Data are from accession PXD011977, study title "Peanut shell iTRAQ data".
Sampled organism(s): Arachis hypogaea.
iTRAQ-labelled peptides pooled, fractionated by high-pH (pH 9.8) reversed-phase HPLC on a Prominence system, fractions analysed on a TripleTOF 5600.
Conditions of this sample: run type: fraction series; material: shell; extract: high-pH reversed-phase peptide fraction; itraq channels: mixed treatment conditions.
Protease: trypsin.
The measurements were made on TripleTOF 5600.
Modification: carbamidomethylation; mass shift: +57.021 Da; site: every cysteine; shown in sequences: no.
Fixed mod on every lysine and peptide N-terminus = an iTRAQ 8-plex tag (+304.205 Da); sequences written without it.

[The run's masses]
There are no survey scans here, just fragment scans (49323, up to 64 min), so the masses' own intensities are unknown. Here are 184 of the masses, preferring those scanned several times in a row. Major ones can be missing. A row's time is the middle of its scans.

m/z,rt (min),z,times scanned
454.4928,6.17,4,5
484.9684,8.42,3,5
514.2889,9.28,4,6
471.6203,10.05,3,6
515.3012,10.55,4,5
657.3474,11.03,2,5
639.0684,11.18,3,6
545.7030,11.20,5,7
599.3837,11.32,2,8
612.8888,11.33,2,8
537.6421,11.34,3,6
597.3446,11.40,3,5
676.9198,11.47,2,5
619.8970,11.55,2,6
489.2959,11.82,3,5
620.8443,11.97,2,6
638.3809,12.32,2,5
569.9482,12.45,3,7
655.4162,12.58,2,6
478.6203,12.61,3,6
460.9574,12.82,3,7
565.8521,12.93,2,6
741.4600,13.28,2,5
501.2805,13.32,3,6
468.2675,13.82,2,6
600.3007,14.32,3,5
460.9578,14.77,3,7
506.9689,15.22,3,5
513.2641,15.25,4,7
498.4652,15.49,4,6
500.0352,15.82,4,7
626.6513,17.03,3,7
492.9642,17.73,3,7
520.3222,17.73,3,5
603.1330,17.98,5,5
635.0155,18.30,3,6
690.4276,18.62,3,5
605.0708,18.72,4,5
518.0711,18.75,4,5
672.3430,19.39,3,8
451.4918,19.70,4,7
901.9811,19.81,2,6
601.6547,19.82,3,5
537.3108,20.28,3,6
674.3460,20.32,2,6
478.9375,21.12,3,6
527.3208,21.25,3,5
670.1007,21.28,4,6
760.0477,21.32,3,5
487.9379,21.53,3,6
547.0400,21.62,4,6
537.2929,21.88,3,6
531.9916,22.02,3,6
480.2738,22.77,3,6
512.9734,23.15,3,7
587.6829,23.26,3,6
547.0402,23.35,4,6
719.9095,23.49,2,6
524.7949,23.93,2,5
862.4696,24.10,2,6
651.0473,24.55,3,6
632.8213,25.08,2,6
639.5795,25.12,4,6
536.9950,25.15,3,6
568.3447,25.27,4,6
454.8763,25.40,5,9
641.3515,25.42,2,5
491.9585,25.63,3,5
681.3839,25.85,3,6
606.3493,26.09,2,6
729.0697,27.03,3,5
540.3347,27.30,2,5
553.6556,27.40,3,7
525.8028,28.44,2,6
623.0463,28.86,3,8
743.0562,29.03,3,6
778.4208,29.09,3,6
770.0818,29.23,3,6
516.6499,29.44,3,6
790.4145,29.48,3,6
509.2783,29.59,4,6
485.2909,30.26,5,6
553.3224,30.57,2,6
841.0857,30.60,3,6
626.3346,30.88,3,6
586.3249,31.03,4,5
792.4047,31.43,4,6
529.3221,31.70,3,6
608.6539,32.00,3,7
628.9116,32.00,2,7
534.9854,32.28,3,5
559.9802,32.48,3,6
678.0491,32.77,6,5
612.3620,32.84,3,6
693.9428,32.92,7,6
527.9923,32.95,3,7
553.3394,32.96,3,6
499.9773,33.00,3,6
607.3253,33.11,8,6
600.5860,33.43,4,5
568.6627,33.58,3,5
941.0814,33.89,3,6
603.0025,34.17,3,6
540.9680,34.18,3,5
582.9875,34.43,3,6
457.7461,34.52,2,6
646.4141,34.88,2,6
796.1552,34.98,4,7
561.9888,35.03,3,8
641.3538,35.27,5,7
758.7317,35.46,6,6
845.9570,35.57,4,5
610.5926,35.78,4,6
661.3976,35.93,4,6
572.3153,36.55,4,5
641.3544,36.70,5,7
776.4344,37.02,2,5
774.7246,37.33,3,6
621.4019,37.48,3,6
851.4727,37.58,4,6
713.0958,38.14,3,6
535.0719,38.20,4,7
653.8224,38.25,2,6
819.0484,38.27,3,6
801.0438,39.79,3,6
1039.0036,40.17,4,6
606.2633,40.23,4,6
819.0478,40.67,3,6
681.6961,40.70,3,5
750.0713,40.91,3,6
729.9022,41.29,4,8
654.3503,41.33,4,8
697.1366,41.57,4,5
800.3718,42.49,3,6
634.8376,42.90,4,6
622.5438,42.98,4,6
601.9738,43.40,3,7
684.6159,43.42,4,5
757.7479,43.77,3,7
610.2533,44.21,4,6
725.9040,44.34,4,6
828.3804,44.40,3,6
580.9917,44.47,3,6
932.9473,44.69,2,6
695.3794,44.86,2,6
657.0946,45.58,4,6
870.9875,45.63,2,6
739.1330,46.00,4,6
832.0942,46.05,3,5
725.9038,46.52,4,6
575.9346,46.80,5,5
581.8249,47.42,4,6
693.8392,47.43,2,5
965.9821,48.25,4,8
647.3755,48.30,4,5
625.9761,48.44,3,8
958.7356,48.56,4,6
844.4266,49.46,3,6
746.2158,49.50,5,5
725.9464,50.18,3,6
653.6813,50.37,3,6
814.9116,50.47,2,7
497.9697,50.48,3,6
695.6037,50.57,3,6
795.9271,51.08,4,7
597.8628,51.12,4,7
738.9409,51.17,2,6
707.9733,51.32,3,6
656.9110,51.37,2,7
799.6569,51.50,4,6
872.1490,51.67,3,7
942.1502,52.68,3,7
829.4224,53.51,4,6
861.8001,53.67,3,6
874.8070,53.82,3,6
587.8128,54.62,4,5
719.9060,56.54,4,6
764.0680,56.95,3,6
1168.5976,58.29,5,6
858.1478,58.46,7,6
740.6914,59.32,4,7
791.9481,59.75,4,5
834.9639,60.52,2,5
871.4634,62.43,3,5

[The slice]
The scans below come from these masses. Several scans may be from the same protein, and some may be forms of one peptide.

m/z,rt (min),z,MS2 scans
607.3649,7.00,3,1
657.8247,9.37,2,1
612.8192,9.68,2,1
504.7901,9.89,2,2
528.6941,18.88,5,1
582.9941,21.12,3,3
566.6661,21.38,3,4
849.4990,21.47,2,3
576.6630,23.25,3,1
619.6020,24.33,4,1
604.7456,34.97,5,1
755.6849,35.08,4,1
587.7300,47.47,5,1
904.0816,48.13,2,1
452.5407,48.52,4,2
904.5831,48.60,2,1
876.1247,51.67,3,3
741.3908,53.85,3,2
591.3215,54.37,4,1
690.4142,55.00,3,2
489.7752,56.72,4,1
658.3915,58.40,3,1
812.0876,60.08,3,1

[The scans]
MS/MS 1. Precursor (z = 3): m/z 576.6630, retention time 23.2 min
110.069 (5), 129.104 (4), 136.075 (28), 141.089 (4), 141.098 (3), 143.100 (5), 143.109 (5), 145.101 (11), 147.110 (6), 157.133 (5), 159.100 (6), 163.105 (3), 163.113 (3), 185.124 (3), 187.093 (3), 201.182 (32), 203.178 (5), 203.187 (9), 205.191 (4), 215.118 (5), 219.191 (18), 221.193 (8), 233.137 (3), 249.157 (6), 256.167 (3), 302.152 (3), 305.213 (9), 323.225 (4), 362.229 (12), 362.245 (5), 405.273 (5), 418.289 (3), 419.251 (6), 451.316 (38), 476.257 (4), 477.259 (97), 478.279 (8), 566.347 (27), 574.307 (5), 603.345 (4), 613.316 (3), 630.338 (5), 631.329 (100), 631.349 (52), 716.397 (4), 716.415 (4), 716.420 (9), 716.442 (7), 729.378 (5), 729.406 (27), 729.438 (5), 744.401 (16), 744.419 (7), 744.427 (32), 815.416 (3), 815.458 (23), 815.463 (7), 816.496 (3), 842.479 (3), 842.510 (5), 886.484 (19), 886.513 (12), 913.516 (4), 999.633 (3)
Marked peaks: {"136.075": "imm. Y", "362.229": "b1", "451.316": "y1", "477.259": "b2", "566.347": "y2", "574.307": "b3", "613.316": "b4-H2O", "631.329": "b4", "716.420": "a5", "729.406": "y3", "744.419": "b5", "815.458": "b6", "842.479": "y4", "886.484": "b7", "913.516": "y5"}
Top candidate: GDPGIAALYDK
Assignment confidence: 99%
Source protein: phosphoenolpyruvate carboxylase (Ahy_A03g015094, A0A445DZI7)

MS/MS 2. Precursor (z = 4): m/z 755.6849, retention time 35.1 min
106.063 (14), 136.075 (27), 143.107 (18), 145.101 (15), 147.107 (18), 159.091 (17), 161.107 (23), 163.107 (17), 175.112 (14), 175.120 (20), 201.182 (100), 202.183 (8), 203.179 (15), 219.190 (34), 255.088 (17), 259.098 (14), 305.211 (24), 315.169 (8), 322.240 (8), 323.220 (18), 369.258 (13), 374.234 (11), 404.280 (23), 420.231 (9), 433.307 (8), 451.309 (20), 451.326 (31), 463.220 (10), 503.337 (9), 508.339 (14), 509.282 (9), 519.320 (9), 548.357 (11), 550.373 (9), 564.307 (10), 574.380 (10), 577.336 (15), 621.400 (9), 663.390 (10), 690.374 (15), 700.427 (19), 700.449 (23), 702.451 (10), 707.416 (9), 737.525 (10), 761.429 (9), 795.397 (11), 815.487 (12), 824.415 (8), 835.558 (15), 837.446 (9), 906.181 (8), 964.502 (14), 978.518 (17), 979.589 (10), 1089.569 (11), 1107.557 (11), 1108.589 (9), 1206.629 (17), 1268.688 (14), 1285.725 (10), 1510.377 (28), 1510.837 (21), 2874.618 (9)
Marked peaks: {"136.075": "imm. Y", "175.120": "y1", "305.211": "whole tag", "369.258": "b1²⁺", "577.336": "b5²⁺", "700.427": "y6", "978.518": "y8", "1089.569": "y9-H2O", "1107.557": "y9", "1206.629": "y10", "1268.688": "b6"}
Top candidate: KVSDDDKLVEYDALLLDR
Assignment confidence: 90%
Source protein: phosphoenolpyruvate carboxylase (Ahy_A03g015094, A0A445DZI7)

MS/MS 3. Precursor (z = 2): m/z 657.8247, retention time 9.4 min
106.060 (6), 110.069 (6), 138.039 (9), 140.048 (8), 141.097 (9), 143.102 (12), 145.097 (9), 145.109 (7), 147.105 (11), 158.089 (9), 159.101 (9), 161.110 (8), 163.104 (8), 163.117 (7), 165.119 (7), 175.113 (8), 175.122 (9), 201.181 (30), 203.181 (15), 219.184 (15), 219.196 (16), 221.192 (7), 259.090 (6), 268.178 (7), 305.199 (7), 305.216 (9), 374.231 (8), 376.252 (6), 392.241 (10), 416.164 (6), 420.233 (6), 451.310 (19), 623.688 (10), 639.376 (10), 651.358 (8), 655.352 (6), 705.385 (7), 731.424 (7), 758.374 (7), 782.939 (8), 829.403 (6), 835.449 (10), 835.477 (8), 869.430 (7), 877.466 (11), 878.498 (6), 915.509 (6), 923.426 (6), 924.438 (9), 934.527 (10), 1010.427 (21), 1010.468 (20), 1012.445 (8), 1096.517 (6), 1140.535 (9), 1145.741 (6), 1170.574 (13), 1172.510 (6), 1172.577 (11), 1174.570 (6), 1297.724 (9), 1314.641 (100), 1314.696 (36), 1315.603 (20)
Marked peaks: {"175.122": "y1", "305.216": "whole tag", "392.241": "b1", "651.358": "b3", "869.430": "b5", "923.426": "y8", "1140.535": "b8"}
Top candidate: SMQSMVGDR
Assignment confidence: 90%
Source protein: Beta-glucosidase (Ahy_A03g016666, A0A445E446)

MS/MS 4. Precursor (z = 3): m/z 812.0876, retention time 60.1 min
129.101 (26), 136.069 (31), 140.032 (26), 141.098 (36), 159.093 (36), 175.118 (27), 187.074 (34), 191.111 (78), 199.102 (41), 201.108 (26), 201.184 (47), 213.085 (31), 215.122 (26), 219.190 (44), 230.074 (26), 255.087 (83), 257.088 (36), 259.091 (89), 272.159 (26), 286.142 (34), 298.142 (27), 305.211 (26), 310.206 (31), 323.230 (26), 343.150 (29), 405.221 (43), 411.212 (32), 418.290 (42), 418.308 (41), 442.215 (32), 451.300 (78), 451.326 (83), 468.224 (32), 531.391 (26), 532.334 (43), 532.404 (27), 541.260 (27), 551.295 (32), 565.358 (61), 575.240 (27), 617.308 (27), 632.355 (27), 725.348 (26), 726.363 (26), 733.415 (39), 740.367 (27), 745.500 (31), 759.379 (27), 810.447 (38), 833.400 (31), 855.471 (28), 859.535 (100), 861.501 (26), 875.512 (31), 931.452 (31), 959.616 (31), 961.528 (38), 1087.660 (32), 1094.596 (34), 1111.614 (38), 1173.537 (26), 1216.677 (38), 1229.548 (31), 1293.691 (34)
Marked peaks: no ion series assigned
Top candidate: no peptide assigned

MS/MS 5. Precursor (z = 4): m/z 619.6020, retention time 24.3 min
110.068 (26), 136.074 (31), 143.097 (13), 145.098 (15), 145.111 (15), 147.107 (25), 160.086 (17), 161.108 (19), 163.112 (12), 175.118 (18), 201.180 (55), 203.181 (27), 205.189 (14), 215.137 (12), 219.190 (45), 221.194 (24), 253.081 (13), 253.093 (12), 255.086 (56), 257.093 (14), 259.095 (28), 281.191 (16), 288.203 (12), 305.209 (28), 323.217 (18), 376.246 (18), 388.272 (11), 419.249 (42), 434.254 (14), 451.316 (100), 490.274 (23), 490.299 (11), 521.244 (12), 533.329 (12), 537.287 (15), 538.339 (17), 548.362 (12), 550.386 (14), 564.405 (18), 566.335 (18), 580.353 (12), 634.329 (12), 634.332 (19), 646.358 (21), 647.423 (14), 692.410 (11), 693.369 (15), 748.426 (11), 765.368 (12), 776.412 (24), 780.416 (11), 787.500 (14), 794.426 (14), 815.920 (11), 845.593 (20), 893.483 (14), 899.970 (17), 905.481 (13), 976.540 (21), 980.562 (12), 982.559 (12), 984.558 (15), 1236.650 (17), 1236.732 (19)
Marked peaks: {"451.316": "y1", "564.405": "y2", "693.369": "b4", "776.412": "b5-H2O", "794.426": "b5", "815.920": "b13²⁺", "845.593": "y5", "893.483": "b6", "899.970": "b15²⁺", "976.540": "b7-H2O"}
Top candidate: TTGETVTIVGDHDPALLK
Assignment confidence: 90%
Source protein: Actin-related protein 5 (Ahy_B03g063042, A0A444ZW67)

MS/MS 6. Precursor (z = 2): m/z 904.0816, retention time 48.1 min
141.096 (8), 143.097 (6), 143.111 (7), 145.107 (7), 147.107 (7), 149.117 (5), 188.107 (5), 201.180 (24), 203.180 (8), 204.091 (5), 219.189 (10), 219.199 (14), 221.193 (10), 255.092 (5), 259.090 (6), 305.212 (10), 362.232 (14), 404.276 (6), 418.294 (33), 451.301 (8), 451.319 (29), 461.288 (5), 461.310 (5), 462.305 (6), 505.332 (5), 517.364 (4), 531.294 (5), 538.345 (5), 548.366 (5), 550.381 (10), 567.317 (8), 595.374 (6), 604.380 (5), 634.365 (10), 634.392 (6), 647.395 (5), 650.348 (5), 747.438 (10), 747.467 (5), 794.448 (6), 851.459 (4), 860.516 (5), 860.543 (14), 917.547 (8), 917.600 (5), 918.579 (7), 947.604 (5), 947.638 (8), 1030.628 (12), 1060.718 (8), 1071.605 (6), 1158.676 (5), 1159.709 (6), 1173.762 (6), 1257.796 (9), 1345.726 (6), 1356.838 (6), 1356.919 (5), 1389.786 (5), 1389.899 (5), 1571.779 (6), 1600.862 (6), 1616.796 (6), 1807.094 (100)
Marked peaks: {"305.212": "whole tag", "418.294": "b1", "451.319": "y1", "505.332": "b2", "550.381": "y2", "634.365": "b3", "747.467": "b4", "860.543": "b5", "917.547": "b6", "947.604": "y6", "1030.628": "b7", "1060.718": "y7", "1257.796": "b9", "1356.838": "b10"}
Top candidate: LSELIGIQVVK
Assignment confidence: 99%
Source protein: Phosphoglycerate kinase (Ahy_A07g035836, A0A445CEI5)

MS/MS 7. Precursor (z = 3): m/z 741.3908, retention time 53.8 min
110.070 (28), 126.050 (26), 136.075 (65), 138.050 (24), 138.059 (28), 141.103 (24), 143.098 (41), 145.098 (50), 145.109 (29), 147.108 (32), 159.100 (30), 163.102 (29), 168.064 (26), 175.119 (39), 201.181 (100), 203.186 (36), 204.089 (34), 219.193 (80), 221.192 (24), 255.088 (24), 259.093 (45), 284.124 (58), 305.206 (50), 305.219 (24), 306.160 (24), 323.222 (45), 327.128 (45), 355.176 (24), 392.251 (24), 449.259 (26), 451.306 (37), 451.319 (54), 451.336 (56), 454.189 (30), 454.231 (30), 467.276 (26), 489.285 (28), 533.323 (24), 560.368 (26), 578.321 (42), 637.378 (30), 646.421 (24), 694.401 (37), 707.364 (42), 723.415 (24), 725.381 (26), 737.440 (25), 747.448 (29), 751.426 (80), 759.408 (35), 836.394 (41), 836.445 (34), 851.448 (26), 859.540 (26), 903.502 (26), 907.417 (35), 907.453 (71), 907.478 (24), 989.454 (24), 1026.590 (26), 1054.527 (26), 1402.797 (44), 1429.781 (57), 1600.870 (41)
Marked peaks: {"392.251": "b1", "451.319": "y1", "578.321": "b2", "707.364": "b3", "751.426": "y4", "836.394": "b4", "907.453": "b5", "1054.527": "b6"}
Top candidate: SWEEAFAAAGFGGWK
Assignment confidence: 99%
Source protein: Phosphoglycerate mutase family protein (Ahy_A04g020991, A0A445DJA9)

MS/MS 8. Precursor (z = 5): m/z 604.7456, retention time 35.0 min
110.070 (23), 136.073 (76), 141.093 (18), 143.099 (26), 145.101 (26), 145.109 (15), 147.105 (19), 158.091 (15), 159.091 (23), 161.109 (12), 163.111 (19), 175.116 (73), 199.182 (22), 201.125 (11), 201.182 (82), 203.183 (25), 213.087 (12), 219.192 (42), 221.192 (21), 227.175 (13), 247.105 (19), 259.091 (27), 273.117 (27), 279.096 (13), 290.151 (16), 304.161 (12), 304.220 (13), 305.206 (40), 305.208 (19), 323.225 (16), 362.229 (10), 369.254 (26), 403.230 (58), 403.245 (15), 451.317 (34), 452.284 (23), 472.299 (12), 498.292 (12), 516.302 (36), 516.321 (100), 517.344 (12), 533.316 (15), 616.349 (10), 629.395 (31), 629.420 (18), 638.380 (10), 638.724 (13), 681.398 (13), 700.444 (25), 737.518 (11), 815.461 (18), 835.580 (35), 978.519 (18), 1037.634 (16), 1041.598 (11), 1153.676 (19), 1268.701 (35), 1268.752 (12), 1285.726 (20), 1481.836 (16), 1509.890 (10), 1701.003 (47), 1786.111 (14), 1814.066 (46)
The same neutral mass as scan 2, at another charge and at about the same time. Recurring here: that scan's b1²⁺, b6, y1 and y8.
Marked peaks: {"136.073": "imm. Y", "158.091": "y1-NH3", "175.116": "y1", "199.182": "int(LL-CO)", "227.175": "int(LL)", "273.117": "y2-NH3", "279.096": "int(YD)", "290.151": "y2", "369.254": "b1²⁺", "403.230": "y3", "516.321": "y4", "629.395": "y5", "638.380": "b9³⁺", "681.398": "b10³⁺", "700.444": "y6", "737.518": "b1", "815.461": "y7", "978.519": "y8", "1153.676": "b5", "1268.701": "b6", "1701.003": "b7", "1814.066": "b8"}
Top candidate: KVSDDDKLVEYDALLLDR
Assignment confidence: 99%
Source protein: phosphoenolpyruvate carboxylase (Ahy_A03g015094, A0A445DZI7)

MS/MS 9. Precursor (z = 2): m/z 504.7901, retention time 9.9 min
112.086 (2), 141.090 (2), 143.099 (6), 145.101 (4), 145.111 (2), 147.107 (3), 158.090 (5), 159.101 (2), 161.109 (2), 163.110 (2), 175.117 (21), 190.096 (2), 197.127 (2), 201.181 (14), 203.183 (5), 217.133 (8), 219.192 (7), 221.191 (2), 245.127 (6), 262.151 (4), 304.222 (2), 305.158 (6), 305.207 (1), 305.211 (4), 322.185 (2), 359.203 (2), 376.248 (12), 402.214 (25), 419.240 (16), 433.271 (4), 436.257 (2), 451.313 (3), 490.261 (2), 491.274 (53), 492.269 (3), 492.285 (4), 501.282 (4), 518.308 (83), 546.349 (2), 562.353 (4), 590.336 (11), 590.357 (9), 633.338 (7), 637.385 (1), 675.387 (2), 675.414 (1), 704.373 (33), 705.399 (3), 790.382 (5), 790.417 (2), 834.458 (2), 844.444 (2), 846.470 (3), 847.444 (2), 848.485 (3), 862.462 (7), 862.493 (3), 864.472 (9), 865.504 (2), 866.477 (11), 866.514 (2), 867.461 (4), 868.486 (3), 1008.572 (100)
Marked peaks: {"112.086": "imm. R-NH3", "158.090": "y1-NH3", "175.117": "y1", "245.127": "y2-NH3", "262.151": "y2", "305.211": "whole tag", "376.248": "b1", "402.214": "y4-H2O", "433.271": "b2", "633.338": "y6", "834.458": "b6"}
Top candidate: AGRASSR
Assignment confidence: 40%
Lower-ranked matches: AQATASR (prob. 5%)
Another sequence also explains some of the peaks.
Source protein: GTP diphosphokinase (Ahy_B09g095926, A0A444XI92), if the peptide is right

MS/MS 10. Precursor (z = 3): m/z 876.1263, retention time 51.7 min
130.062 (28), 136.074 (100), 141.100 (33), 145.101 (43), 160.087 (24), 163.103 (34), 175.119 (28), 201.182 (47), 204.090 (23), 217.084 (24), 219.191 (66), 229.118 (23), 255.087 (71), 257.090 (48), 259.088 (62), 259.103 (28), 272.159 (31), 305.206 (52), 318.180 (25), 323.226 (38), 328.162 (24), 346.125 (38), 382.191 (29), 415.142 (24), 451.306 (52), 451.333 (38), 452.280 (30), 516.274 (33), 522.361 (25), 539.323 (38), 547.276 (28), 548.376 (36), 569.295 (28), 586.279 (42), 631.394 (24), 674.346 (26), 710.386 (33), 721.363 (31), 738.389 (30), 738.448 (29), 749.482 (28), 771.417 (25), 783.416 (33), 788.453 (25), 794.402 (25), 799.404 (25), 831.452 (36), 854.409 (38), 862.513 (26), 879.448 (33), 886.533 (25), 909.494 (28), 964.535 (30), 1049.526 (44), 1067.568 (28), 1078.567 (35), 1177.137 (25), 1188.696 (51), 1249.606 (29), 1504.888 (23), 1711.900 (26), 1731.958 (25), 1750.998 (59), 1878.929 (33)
Marked peaks: {"136.074": "imm. Y", "175.119": "y1", "539.323": "b2", "569.295": "b7²⁺", "1078.567": "y9"}
Top candidate: SFSHM[Oxidation]LNLANLAEEVQIAYR
Assignment confidence: 60%
Source protein: phosphoenolpyruvate carboxylase (Ahy_A03g015094, A0A445DZI7), if the peptide is right

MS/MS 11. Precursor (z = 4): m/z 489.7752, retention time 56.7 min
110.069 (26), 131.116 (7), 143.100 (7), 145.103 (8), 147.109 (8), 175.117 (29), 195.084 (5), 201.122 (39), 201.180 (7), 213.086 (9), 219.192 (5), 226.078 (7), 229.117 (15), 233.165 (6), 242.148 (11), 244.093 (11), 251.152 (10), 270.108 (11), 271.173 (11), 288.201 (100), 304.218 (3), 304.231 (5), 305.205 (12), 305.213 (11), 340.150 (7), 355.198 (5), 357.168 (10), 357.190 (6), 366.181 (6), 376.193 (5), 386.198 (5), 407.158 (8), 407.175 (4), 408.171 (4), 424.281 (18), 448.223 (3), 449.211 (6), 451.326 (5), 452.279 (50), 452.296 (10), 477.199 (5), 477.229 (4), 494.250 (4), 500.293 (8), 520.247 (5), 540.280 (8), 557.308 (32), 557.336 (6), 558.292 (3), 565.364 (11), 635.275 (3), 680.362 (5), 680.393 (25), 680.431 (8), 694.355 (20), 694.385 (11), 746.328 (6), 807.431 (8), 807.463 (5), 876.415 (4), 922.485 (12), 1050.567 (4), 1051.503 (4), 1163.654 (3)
Marked peaks: {"110.069": "imm. H", "175.117": "y1", "201.122": "int(LD-CO)", "213.086": "int(PD)", "229.117": "int(LD)", "242.148": "int(LQ)", "244.093": "int(QD)", "251.152": "int(LH)", "270.108": "int(GPD)", "271.173": "y2-NH3", "288.201": "y2", "305.213": "whole tag", "386.198": "y3-NH3", "424.281": "a1", "452.279": "b1", "540.280": "y5-NH3", "557.308": "y5", "565.364": "b2", "680.393": "b3", "694.355": "y6", "922.485": "y8"}
Top candidate: FLDILQDLHGPDIR
Assignment confidence: 99%
Source protein: phosphoenolpyruvate carboxylase (Ahy_A03g015094, A0A445DZI7)

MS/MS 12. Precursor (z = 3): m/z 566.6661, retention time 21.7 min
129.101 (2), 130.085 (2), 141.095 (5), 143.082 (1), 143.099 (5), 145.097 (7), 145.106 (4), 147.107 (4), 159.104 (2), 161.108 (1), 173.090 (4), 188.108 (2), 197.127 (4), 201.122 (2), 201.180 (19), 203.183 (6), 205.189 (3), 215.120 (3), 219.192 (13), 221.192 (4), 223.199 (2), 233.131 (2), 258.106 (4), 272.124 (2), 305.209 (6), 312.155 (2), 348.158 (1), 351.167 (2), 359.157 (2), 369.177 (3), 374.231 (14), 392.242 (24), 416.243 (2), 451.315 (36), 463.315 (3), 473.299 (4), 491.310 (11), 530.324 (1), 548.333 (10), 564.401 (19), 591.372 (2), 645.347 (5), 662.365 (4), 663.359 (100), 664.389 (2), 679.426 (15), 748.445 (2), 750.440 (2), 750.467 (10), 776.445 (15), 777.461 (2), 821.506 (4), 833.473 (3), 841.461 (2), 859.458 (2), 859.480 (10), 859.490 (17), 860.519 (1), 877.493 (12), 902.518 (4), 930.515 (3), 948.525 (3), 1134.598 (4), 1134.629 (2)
Marked peaks: {"143.082": "int(AA)", "145.097": "int(TA-CO)", "173.090": "int(TA)", "258.106": "int(AAD)", "272.124": "int(VGD)", "305.209": "whole tag", "359.157": "int(TAAD)", "392.242": "b1", "451.315": "y1", "463.315": "a2", "473.299": "b2-H2O", "491.310": "b2", "530.324": "b3-H2O", "548.333": "b3", "564.401": "y2", "645.347": "b4-H2O", "663.359": "b4", "679.426": "y3", "748.445": "a5", "750.467": "y4", "776.445": "b5", "821.506": "y5", "859.480": "b6-H2O", "877.493": "b6", "930.515": "b7-H2O", "948.525": "b7", "1134.598": "b9"}
Top candidate: SVGDLTAADLK
Assignment confidence: 99%
Source protein: Phosphoglycerate kinase (Ahy_A07g035836, A0A445CEI5)

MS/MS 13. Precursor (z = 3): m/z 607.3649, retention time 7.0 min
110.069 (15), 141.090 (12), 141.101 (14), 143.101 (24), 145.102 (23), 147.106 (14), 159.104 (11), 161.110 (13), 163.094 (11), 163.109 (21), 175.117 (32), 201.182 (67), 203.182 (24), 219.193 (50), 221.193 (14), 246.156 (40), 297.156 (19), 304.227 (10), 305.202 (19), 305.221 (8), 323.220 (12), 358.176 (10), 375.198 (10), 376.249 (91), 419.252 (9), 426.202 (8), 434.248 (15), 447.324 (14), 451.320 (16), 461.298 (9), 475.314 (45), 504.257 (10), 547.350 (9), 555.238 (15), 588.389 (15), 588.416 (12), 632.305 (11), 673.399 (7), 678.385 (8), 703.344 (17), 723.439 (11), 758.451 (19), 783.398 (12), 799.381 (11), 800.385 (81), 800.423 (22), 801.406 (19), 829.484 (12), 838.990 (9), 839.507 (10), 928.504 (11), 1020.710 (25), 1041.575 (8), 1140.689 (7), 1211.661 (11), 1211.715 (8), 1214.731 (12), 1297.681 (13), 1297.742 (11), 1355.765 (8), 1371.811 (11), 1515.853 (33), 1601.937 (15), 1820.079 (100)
Marked peaks: {"175.117": "y1", "246.156": "y2", "297.156": "int(PAQ)", "358.176": "y3-NH3", "375.198": "y3", "376.249": "b1", "447.324": "a2", "475.314": "b2", "555.238": "int(PAQEE)", "632.305": "y5", "673.399": "y9²⁺", "703.344": "y6", "723.439": "b8²⁺", "800.385": "y7", "1020.710": "b4", "1820.079": "parent"}
Top candidate: AVLKPAQEEAR
Assignment confidence: 99%
Source protein: HECT-type E3 ubiquitin transferase (Ahy_A03g016420, A0A445E3E8)

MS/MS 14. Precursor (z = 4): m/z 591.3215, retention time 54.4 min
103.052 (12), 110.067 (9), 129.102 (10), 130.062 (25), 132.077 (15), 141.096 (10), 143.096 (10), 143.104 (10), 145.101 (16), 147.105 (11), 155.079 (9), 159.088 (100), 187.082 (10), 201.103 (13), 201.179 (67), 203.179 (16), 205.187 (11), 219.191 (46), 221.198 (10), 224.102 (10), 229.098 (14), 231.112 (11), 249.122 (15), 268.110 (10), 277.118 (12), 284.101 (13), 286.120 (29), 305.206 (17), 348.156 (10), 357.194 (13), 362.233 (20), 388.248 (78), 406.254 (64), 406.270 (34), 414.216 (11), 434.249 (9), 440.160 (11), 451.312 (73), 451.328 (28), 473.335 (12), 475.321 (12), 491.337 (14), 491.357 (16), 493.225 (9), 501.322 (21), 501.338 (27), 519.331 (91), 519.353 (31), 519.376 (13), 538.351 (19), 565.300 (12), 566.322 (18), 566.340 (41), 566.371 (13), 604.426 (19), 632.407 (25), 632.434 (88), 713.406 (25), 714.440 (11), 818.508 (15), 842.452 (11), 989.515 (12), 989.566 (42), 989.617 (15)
Marked peaks: {"159.088": "imm. W", "286.120": "int(GPM)", "406.254": "b1", "451.312": "y1", "491.357": "a2", "501.338": "b2-H2O", "519.353": "b2", "566.340": "y2", "604.426": "a3", "632.434": "b3", "713.406": "y3", "818.508": "b4", "842.452": "y4", "989.515": "y5", "989.566": "b6"}
Top candidate: TIIWNGPMGVFEFDK
Assignment confidence: 99%
Source protein: Phosphoglycerate kinase (Ahy_A07g035836, A0A445CEI5)

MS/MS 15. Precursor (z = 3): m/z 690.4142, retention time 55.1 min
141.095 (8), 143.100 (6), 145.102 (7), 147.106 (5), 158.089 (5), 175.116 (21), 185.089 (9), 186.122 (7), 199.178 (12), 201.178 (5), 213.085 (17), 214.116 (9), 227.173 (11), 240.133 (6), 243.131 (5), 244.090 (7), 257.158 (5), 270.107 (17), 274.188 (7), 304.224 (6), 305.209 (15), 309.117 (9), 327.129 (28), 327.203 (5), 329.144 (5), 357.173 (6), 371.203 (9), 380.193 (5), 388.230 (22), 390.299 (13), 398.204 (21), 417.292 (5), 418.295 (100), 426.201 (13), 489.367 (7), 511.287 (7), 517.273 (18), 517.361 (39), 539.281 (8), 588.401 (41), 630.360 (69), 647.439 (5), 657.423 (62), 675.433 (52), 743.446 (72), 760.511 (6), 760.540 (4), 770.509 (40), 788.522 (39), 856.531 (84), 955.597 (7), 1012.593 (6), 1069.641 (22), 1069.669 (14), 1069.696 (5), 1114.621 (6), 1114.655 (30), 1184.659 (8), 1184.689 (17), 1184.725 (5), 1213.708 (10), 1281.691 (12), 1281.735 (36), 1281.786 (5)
Marked peaks: {"158.089": "y1-NH3", "175.116": "y1", "257.158": "y2-NH3", "270.107": "int(PDG)", "274.188": "y2", "327.129": "int(PDGG)", "327.203": "int(GGVL)", "329.144": "int(DGGV)", "371.203": "y3-NH3", "388.230": "y3", "390.299": "a1", "418.295": "b1", "426.201": "int(PDGGV)", "489.367": "a2", "517.273": "y4", "517.361": "b2", "539.281": "int(PDGGVL)", "588.401": "b3", "630.360": "y5", "647.439": "a4", "657.423": "b4-H2O", "675.433": "b4", "743.446": "y6", "770.509": "b5-H2O", "788.522": "b5", "856.531": "y7", "955.597": "y8", "1069.641": "y10", "1114.655": "b9", "1184.659": "y11", "1213.708": "b10", "1281.735": "y12"}
Top candidate: LVASLPDGGVLLLENVR
Assignment confidence: 99%
Source protein: Phosphoglycerate kinase (Ahy_A07g035836, A0A445CEI5)

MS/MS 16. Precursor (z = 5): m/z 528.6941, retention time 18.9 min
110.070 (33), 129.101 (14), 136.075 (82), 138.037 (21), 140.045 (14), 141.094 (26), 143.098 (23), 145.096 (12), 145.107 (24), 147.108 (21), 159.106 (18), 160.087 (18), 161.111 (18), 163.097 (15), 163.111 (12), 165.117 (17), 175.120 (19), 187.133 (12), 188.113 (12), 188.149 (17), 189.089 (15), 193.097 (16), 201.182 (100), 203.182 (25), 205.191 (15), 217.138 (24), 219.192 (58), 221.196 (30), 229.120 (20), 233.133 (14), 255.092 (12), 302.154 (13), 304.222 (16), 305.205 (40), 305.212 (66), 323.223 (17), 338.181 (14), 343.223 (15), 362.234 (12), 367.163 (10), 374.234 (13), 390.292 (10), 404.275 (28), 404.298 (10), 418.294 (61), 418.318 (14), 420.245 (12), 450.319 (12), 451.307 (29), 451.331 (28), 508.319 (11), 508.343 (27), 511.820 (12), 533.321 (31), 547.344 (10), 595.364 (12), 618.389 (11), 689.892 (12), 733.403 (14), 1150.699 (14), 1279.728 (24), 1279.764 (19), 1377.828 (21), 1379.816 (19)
Marked peaks: {"136.075": "imm. Y", "305.212": "whole tag", "390.292": "a1", "418.294": "b1", "451.307": "y1", "508.343": "y2", "511.820": "b4²⁺", "533.321": "b2", "595.364": "y3", "1150.699": "b5", "1279.764": "b6"}
Top candidate: IDGKQEVMIGYSDSGK
Assignment confidence: 90%
Source protein: phosphoenolpyruvate carboxylase (Ahy_A03g015094, A0A445DZI7)

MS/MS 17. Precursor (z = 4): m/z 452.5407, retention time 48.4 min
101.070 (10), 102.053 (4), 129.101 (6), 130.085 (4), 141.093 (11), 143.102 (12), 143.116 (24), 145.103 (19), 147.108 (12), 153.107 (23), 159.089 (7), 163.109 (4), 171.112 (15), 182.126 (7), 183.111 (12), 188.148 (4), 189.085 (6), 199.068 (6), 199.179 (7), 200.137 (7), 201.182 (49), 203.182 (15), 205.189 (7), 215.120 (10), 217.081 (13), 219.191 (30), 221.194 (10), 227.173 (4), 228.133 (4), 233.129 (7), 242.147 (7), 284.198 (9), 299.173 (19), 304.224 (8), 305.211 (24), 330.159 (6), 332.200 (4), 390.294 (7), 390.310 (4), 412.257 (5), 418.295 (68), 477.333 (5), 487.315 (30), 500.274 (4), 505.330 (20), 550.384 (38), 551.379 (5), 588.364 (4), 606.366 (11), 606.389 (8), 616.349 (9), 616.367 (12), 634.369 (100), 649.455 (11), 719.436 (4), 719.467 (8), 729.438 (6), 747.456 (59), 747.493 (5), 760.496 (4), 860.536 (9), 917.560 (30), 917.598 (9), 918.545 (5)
Same neutral mass as scan 6, at another charge and at about the same time. The peaks in common include that scan's b1, b2, b3, b4, b5, b6 and y2.
Marked peaks: {"101.070": "imm. Q", "171.112": "int(IG)", "189.085": "int(SE-CO)", "199.179": "int(LI-CO)", "200.137": "int(QV-CO)", "217.081": "int(SE)", "227.173": "int(LI)", "228.133": "int(QV)", "242.147": "int(IQ)", "284.198": "int(LIG)", "299.173": "int(GIQ)", "305.211": "whole tag", "412.257": "int(IGIQ)", "418.295": "b1", "477.333": "a2", "487.315": "b2-H2O", "505.330": "b2", "550.384": "y2", "606.366": "a3", "616.367": "b3-H2O", "634.369": "b3", "649.455": "y3", "729.438": "b4-H2O", "747.456": "b4", "760.496": "y4-NH3", "860.536": "b5", "917.560": "b6"}
Top candidate: LSELIGIQVVK
Assignment confidence: 99%
Source protein: Phosphoglycerate kinase (Ahy_A07g035836, A0A445CEI5)

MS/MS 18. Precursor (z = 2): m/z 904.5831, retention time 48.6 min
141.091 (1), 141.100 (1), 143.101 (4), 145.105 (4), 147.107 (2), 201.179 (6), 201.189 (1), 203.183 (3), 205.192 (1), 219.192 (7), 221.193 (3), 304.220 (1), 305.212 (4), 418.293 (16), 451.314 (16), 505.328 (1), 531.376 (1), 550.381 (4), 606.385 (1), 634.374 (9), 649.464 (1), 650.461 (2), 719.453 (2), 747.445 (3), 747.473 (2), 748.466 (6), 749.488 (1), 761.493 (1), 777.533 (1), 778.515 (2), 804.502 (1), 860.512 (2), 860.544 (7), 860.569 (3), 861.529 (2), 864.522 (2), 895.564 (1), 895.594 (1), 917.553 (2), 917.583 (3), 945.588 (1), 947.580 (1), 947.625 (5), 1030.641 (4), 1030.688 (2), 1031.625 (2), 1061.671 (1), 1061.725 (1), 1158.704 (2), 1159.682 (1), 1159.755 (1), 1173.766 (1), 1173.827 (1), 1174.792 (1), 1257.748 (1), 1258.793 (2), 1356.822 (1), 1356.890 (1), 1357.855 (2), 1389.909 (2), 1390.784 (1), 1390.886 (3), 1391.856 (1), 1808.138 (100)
Marked peaks: {"305.212": "whole tag", "418.293": "b1", "451.314": "y1", "505.328": "b2", "550.381": "y2", "606.385": "a3", "634.374": "b3", "649.464": "y3", "719.453": "a4", "747.445": "b4", "860.544": "b5", "895.564": "parent-NH3²⁺", "917.553": "b6", "947.625": "y6", "1030.641": "b7", "1158.704": "b8", "1173.766": "y8", "1257.748": "b9", "1356.822": "b10"}
Top candidate: LSELIGIQVVK picked at isotope +1
Assignment confidence: 99%
Source protein: Phosphoglycerate kinase (Ahy_A07g035836, A0A445CEI5)

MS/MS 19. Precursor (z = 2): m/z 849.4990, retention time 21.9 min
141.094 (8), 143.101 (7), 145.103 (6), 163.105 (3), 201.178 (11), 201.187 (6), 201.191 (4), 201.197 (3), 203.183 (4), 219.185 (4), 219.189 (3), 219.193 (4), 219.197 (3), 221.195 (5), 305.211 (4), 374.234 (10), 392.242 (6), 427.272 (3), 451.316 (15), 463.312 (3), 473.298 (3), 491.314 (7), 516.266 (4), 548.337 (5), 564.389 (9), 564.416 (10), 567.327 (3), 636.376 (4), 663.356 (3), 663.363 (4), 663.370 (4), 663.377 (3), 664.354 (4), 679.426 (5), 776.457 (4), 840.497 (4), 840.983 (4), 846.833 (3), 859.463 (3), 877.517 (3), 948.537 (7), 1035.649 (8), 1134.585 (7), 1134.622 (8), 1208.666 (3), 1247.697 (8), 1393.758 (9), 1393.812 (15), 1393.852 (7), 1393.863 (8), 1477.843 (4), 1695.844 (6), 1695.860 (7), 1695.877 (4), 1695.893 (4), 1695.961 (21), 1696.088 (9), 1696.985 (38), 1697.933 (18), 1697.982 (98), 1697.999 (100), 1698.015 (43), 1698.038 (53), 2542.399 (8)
Same neutral mass as scan 12, at another charge and at about the same time. Recurring here: that scan's b2, b3, b4, b5, b7, b9, y1 and y3.
Marked peaks: {"305.211": "whole tag", "392.242": "b1", "451.316": "y1", "463.312": "a2", "473.298": "b2-H2O", "491.314": "b2", "548.337": "b3", "567.327": "y8-NH3²⁺", "663.363": "b4", "679.426": "y3", "776.457": "b5", "840.497": "parent-H2O²⁺", "840.983": "parent-NH3²⁺", "948.537": "b7", "1035.649": "y7", "1134.585": "b9", "1247.697": "b10", "1697.999": "parent"}
Top candidate: SVGDLTAADLK
Assignment confidence: 90%
Source protein: Phosphoglycerate kinase (Ahy_A07g035836, A0A445CEI5)

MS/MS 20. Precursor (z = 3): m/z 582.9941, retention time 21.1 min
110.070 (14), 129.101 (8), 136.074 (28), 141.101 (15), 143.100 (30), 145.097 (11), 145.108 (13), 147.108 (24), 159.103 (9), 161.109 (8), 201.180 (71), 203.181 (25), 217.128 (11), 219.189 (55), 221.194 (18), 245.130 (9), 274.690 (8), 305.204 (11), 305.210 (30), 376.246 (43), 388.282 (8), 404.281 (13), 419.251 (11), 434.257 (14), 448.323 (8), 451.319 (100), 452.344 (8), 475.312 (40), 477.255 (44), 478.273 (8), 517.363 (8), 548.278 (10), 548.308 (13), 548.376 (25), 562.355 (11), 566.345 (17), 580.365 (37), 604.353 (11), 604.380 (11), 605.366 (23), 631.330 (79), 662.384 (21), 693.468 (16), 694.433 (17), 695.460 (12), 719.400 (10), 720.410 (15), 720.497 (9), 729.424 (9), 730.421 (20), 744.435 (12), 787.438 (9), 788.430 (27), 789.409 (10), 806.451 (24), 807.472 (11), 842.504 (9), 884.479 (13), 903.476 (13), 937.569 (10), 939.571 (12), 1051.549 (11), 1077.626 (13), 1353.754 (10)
Marked peaks: {"136.074": "imm. Y", "305.210": "whole tag", "451.319": "y1", "477.255": "b2", "566.345": "y2", "631.330": "b4", "842.504": "y4", "884.479": "b7-H2O"}
Top candidate: GDPGIASLYDK picked at isotope +3
Assignment confidence: 98%
Source protein: a variant or close relative of phosphoenolpyruvate carboxylase (Ahy_A03g015094, A0A445DZI7)

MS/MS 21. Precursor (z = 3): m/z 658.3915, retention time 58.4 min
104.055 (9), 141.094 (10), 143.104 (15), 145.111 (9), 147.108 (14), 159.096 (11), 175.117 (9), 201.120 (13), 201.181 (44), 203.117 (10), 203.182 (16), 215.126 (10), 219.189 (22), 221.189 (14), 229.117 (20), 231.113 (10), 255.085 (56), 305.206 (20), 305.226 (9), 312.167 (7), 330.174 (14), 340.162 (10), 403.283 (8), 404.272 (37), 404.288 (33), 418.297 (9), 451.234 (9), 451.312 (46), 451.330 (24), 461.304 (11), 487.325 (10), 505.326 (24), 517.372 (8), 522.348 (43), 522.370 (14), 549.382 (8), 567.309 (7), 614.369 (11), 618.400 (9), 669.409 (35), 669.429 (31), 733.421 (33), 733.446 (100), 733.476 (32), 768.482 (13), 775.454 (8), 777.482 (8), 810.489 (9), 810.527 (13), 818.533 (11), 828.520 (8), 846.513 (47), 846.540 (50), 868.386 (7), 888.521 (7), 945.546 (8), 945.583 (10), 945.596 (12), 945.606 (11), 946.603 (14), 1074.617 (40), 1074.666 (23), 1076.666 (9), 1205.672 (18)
Marked peaks: {"104.055": "imm. M", "404.288": "b1", "451.312": "y1", "487.325": "b2-H2O", "505.326": "b2", "522.348": "y2", "618.400": "b3", "669.429": "y3", "733.446": "b4", "768.482": "y4", "828.520": "b5-H2O", "846.513": "b5", "945.596": "b6", "946.603": "b6+i", "1074.617": "b7", "1205.672": "b8"}
Top candidate: VTLDLVEMVFAK
Assignment confidence: 55%
Lower-ranked matches: VTIDLVEMVFAK (prob. 40%)
The sequence fits with Ile and with Leu.
Source protein: phosphoenolpyruvate carboxylase (Ahy_A03g015094, A0A445DZI7)

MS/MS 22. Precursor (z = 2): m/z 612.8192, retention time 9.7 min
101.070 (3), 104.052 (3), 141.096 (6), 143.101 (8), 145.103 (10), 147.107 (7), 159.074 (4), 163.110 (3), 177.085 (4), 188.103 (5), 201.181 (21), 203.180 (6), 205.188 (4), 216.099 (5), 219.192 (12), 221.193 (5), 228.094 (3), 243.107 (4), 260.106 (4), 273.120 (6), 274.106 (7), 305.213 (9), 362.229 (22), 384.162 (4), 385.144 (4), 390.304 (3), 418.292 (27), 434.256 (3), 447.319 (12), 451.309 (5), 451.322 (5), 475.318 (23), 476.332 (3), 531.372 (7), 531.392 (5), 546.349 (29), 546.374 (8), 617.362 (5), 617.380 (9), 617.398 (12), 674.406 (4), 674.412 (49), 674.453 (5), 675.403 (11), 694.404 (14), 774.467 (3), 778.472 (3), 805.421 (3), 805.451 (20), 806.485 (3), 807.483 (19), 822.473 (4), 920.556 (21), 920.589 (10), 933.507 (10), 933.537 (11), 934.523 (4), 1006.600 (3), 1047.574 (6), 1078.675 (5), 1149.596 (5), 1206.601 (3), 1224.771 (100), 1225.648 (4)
Marked peaks: {"101.070": "imm. Q", "104.052": "imm. M", "159.074": "y2-H2O", "177.085": "y2", "260.106": "int(AGM)", "273.120": "y3-H2O", "274.106": "y3-NH3", "305.213": "whole tag", "362.229": "b1", "447.319": "a2", "475.318": "b2", "546.349": "b3", "617.398": "b4", "674.412": "b5", "805.451": "b6", "933.507": "b7", "1047.574": "b8"}
Top candidate: GIAAGMQNTG picked at isotope +1
Assignment confidence: 95%
Source protein: phosphoenolpyruvate carboxylase (Ahy_A03g015094, A0A445DZI7)

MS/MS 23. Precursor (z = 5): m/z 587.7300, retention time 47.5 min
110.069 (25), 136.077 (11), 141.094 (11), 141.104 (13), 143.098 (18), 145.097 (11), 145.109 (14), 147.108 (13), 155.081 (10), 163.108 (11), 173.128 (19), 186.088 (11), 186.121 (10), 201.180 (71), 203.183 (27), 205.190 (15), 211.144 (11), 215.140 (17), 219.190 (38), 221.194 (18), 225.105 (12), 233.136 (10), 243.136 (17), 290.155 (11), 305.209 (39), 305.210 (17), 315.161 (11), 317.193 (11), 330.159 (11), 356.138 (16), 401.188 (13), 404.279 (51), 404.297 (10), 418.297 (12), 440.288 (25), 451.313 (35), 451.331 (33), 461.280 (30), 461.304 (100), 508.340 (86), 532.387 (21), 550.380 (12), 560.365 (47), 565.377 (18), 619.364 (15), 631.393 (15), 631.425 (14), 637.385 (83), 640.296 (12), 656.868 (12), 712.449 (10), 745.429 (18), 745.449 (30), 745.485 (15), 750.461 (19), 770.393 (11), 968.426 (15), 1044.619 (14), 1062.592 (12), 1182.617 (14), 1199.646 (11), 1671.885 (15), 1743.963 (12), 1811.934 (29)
Marked peaks: {"110.069": "imm. H", "186.088": "int(AN)", "305.210": "whole tag", "356.138": "int(MSH)", "404.279": "b1", "451.313": "y1", "461.304": "b2", "508.340": "y2", "560.365": "b3", "619.364": "y3-H2O", "637.385": "y3", "656.868": "b10²⁺", "745.449": "b5", "750.461": "y4", "1062.592": "b8", "1182.617": "b9-NH3", "1199.646": "b9", "1671.885": "b15", "1811.934": "b17-H2O"}
Top candidate: VGVANVMSHISTGGGASLELLEGK
Assignment confidence: 99%
Source protein: Phosphoglycerate kinase (Ahy_A07g035836, A0A445CEI5)

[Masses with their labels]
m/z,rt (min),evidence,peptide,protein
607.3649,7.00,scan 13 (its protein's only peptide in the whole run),AVLKPAQEEAR,HECT-type E3 ubiquitin transferase (A0A445E3E8) (rests on one peptide)
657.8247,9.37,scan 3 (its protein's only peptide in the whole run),SMQSMVGDR,Beta-glucosidase (A0A445E446) (rests on one peptide)
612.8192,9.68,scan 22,GIAAGMQNTG picked at isotope +1,phosphoenolpyruvate carboxylase (A0A445DZI7)
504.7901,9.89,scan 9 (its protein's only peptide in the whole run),AGRASSR (only a guess),"GTP diphosphokinase (A0A444XI92), if the peptide is right (rests on one peptide)"
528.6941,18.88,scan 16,IDGKQEVMIGYSDSGK,phosphoenolpyruvate carboxylase (A0A445DZI7)
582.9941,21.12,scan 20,GDPGIASLYDK picked at isotope +3,a variant or close relative of phosphoenolpyruvate carboxylase (A0A445DZI7)
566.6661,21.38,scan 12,SVGDLTAADLK,Phosphoglycerate kinase (A0A445CEI5)
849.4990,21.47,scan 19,SVGDLTAADLK,Phosphoglycerate kinase (A0A445CEI5)
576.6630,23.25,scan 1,GDPGIAALYDK,phosphoenolpyruvate carboxylase (A0A445DZI7)
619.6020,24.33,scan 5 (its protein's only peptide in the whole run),TTGETVTIVGDHDPALLK,Actin-related protein 5 (A0A444ZW67) (rests on one peptide)
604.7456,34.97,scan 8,KVSDDDKLVEYDALLLDR,phosphoenolpyruvate carboxylase (A0A445DZI7)
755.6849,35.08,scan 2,KVSDDDKLVEYDALLLDR,phosphoenolpyruvate carboxylase (A0A445DZI7)
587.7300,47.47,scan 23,VGVANVMSHISTGGGASLELLEGK,Phosphoglycerate kinase (A0A445CEI5)
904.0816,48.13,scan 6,LSELIGIQVVK,Phosphoglycerate kinase (A0A445CEI5)
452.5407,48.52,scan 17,LSELIGIQVVK,Phosphoglycerate kinase (A0A445CEI5)
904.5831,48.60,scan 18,LSELIGIQVVK picked at isotope +1,Phosphoglycerate kinase (A0A445CEI5)
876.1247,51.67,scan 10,SFSHM[Oxidation]LNLANLAEEVQIAYR (uncertain),"phosphoenolpyruvate carboxylase (A0A445DZI7), if the peptide is right"
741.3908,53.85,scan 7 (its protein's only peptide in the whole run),SWEEAFAAAGFGGWK,Phosphoglycerate mutase family protein (A0A445DJA9) (rests on one peptide)
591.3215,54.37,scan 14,TIIWNGPMGVFEFDK,Phosphoglycerate kinase (A0A445CEI5)
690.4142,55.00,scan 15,LVASLPDGGVLLLENVR,Phosphoglycerate kinase (A0A445CEI5)
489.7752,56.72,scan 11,FLDILQDLHGPDIR,phosphoenolpyruvate carboxylase (A0A445DZI7)
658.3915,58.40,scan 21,VTLDLVEMVFAK (I or L uncertain),phosphoenolpyruvate carboxylase (A0A445DZI7)
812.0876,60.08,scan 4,unlabelled,-

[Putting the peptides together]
- Scans 1, 2, 8, 11, 16, 20, 21 and 22: 7 peptides of phosphoenolpyruvate carboxylase (Ahy_A03g015094, A0A445DZI7) or of its close relatives. Scan 10 may belong here too.
- Scans 6, 12, 14, 15, 17, 18, 19 and 23: 5 peptides of Phosphoglycerate kinase (Ahy_A07g035836, A0A445CEI5). These scans cover residues 88-98, 166-176, 188-204, 399-413 and 449-472 of its 488 residues.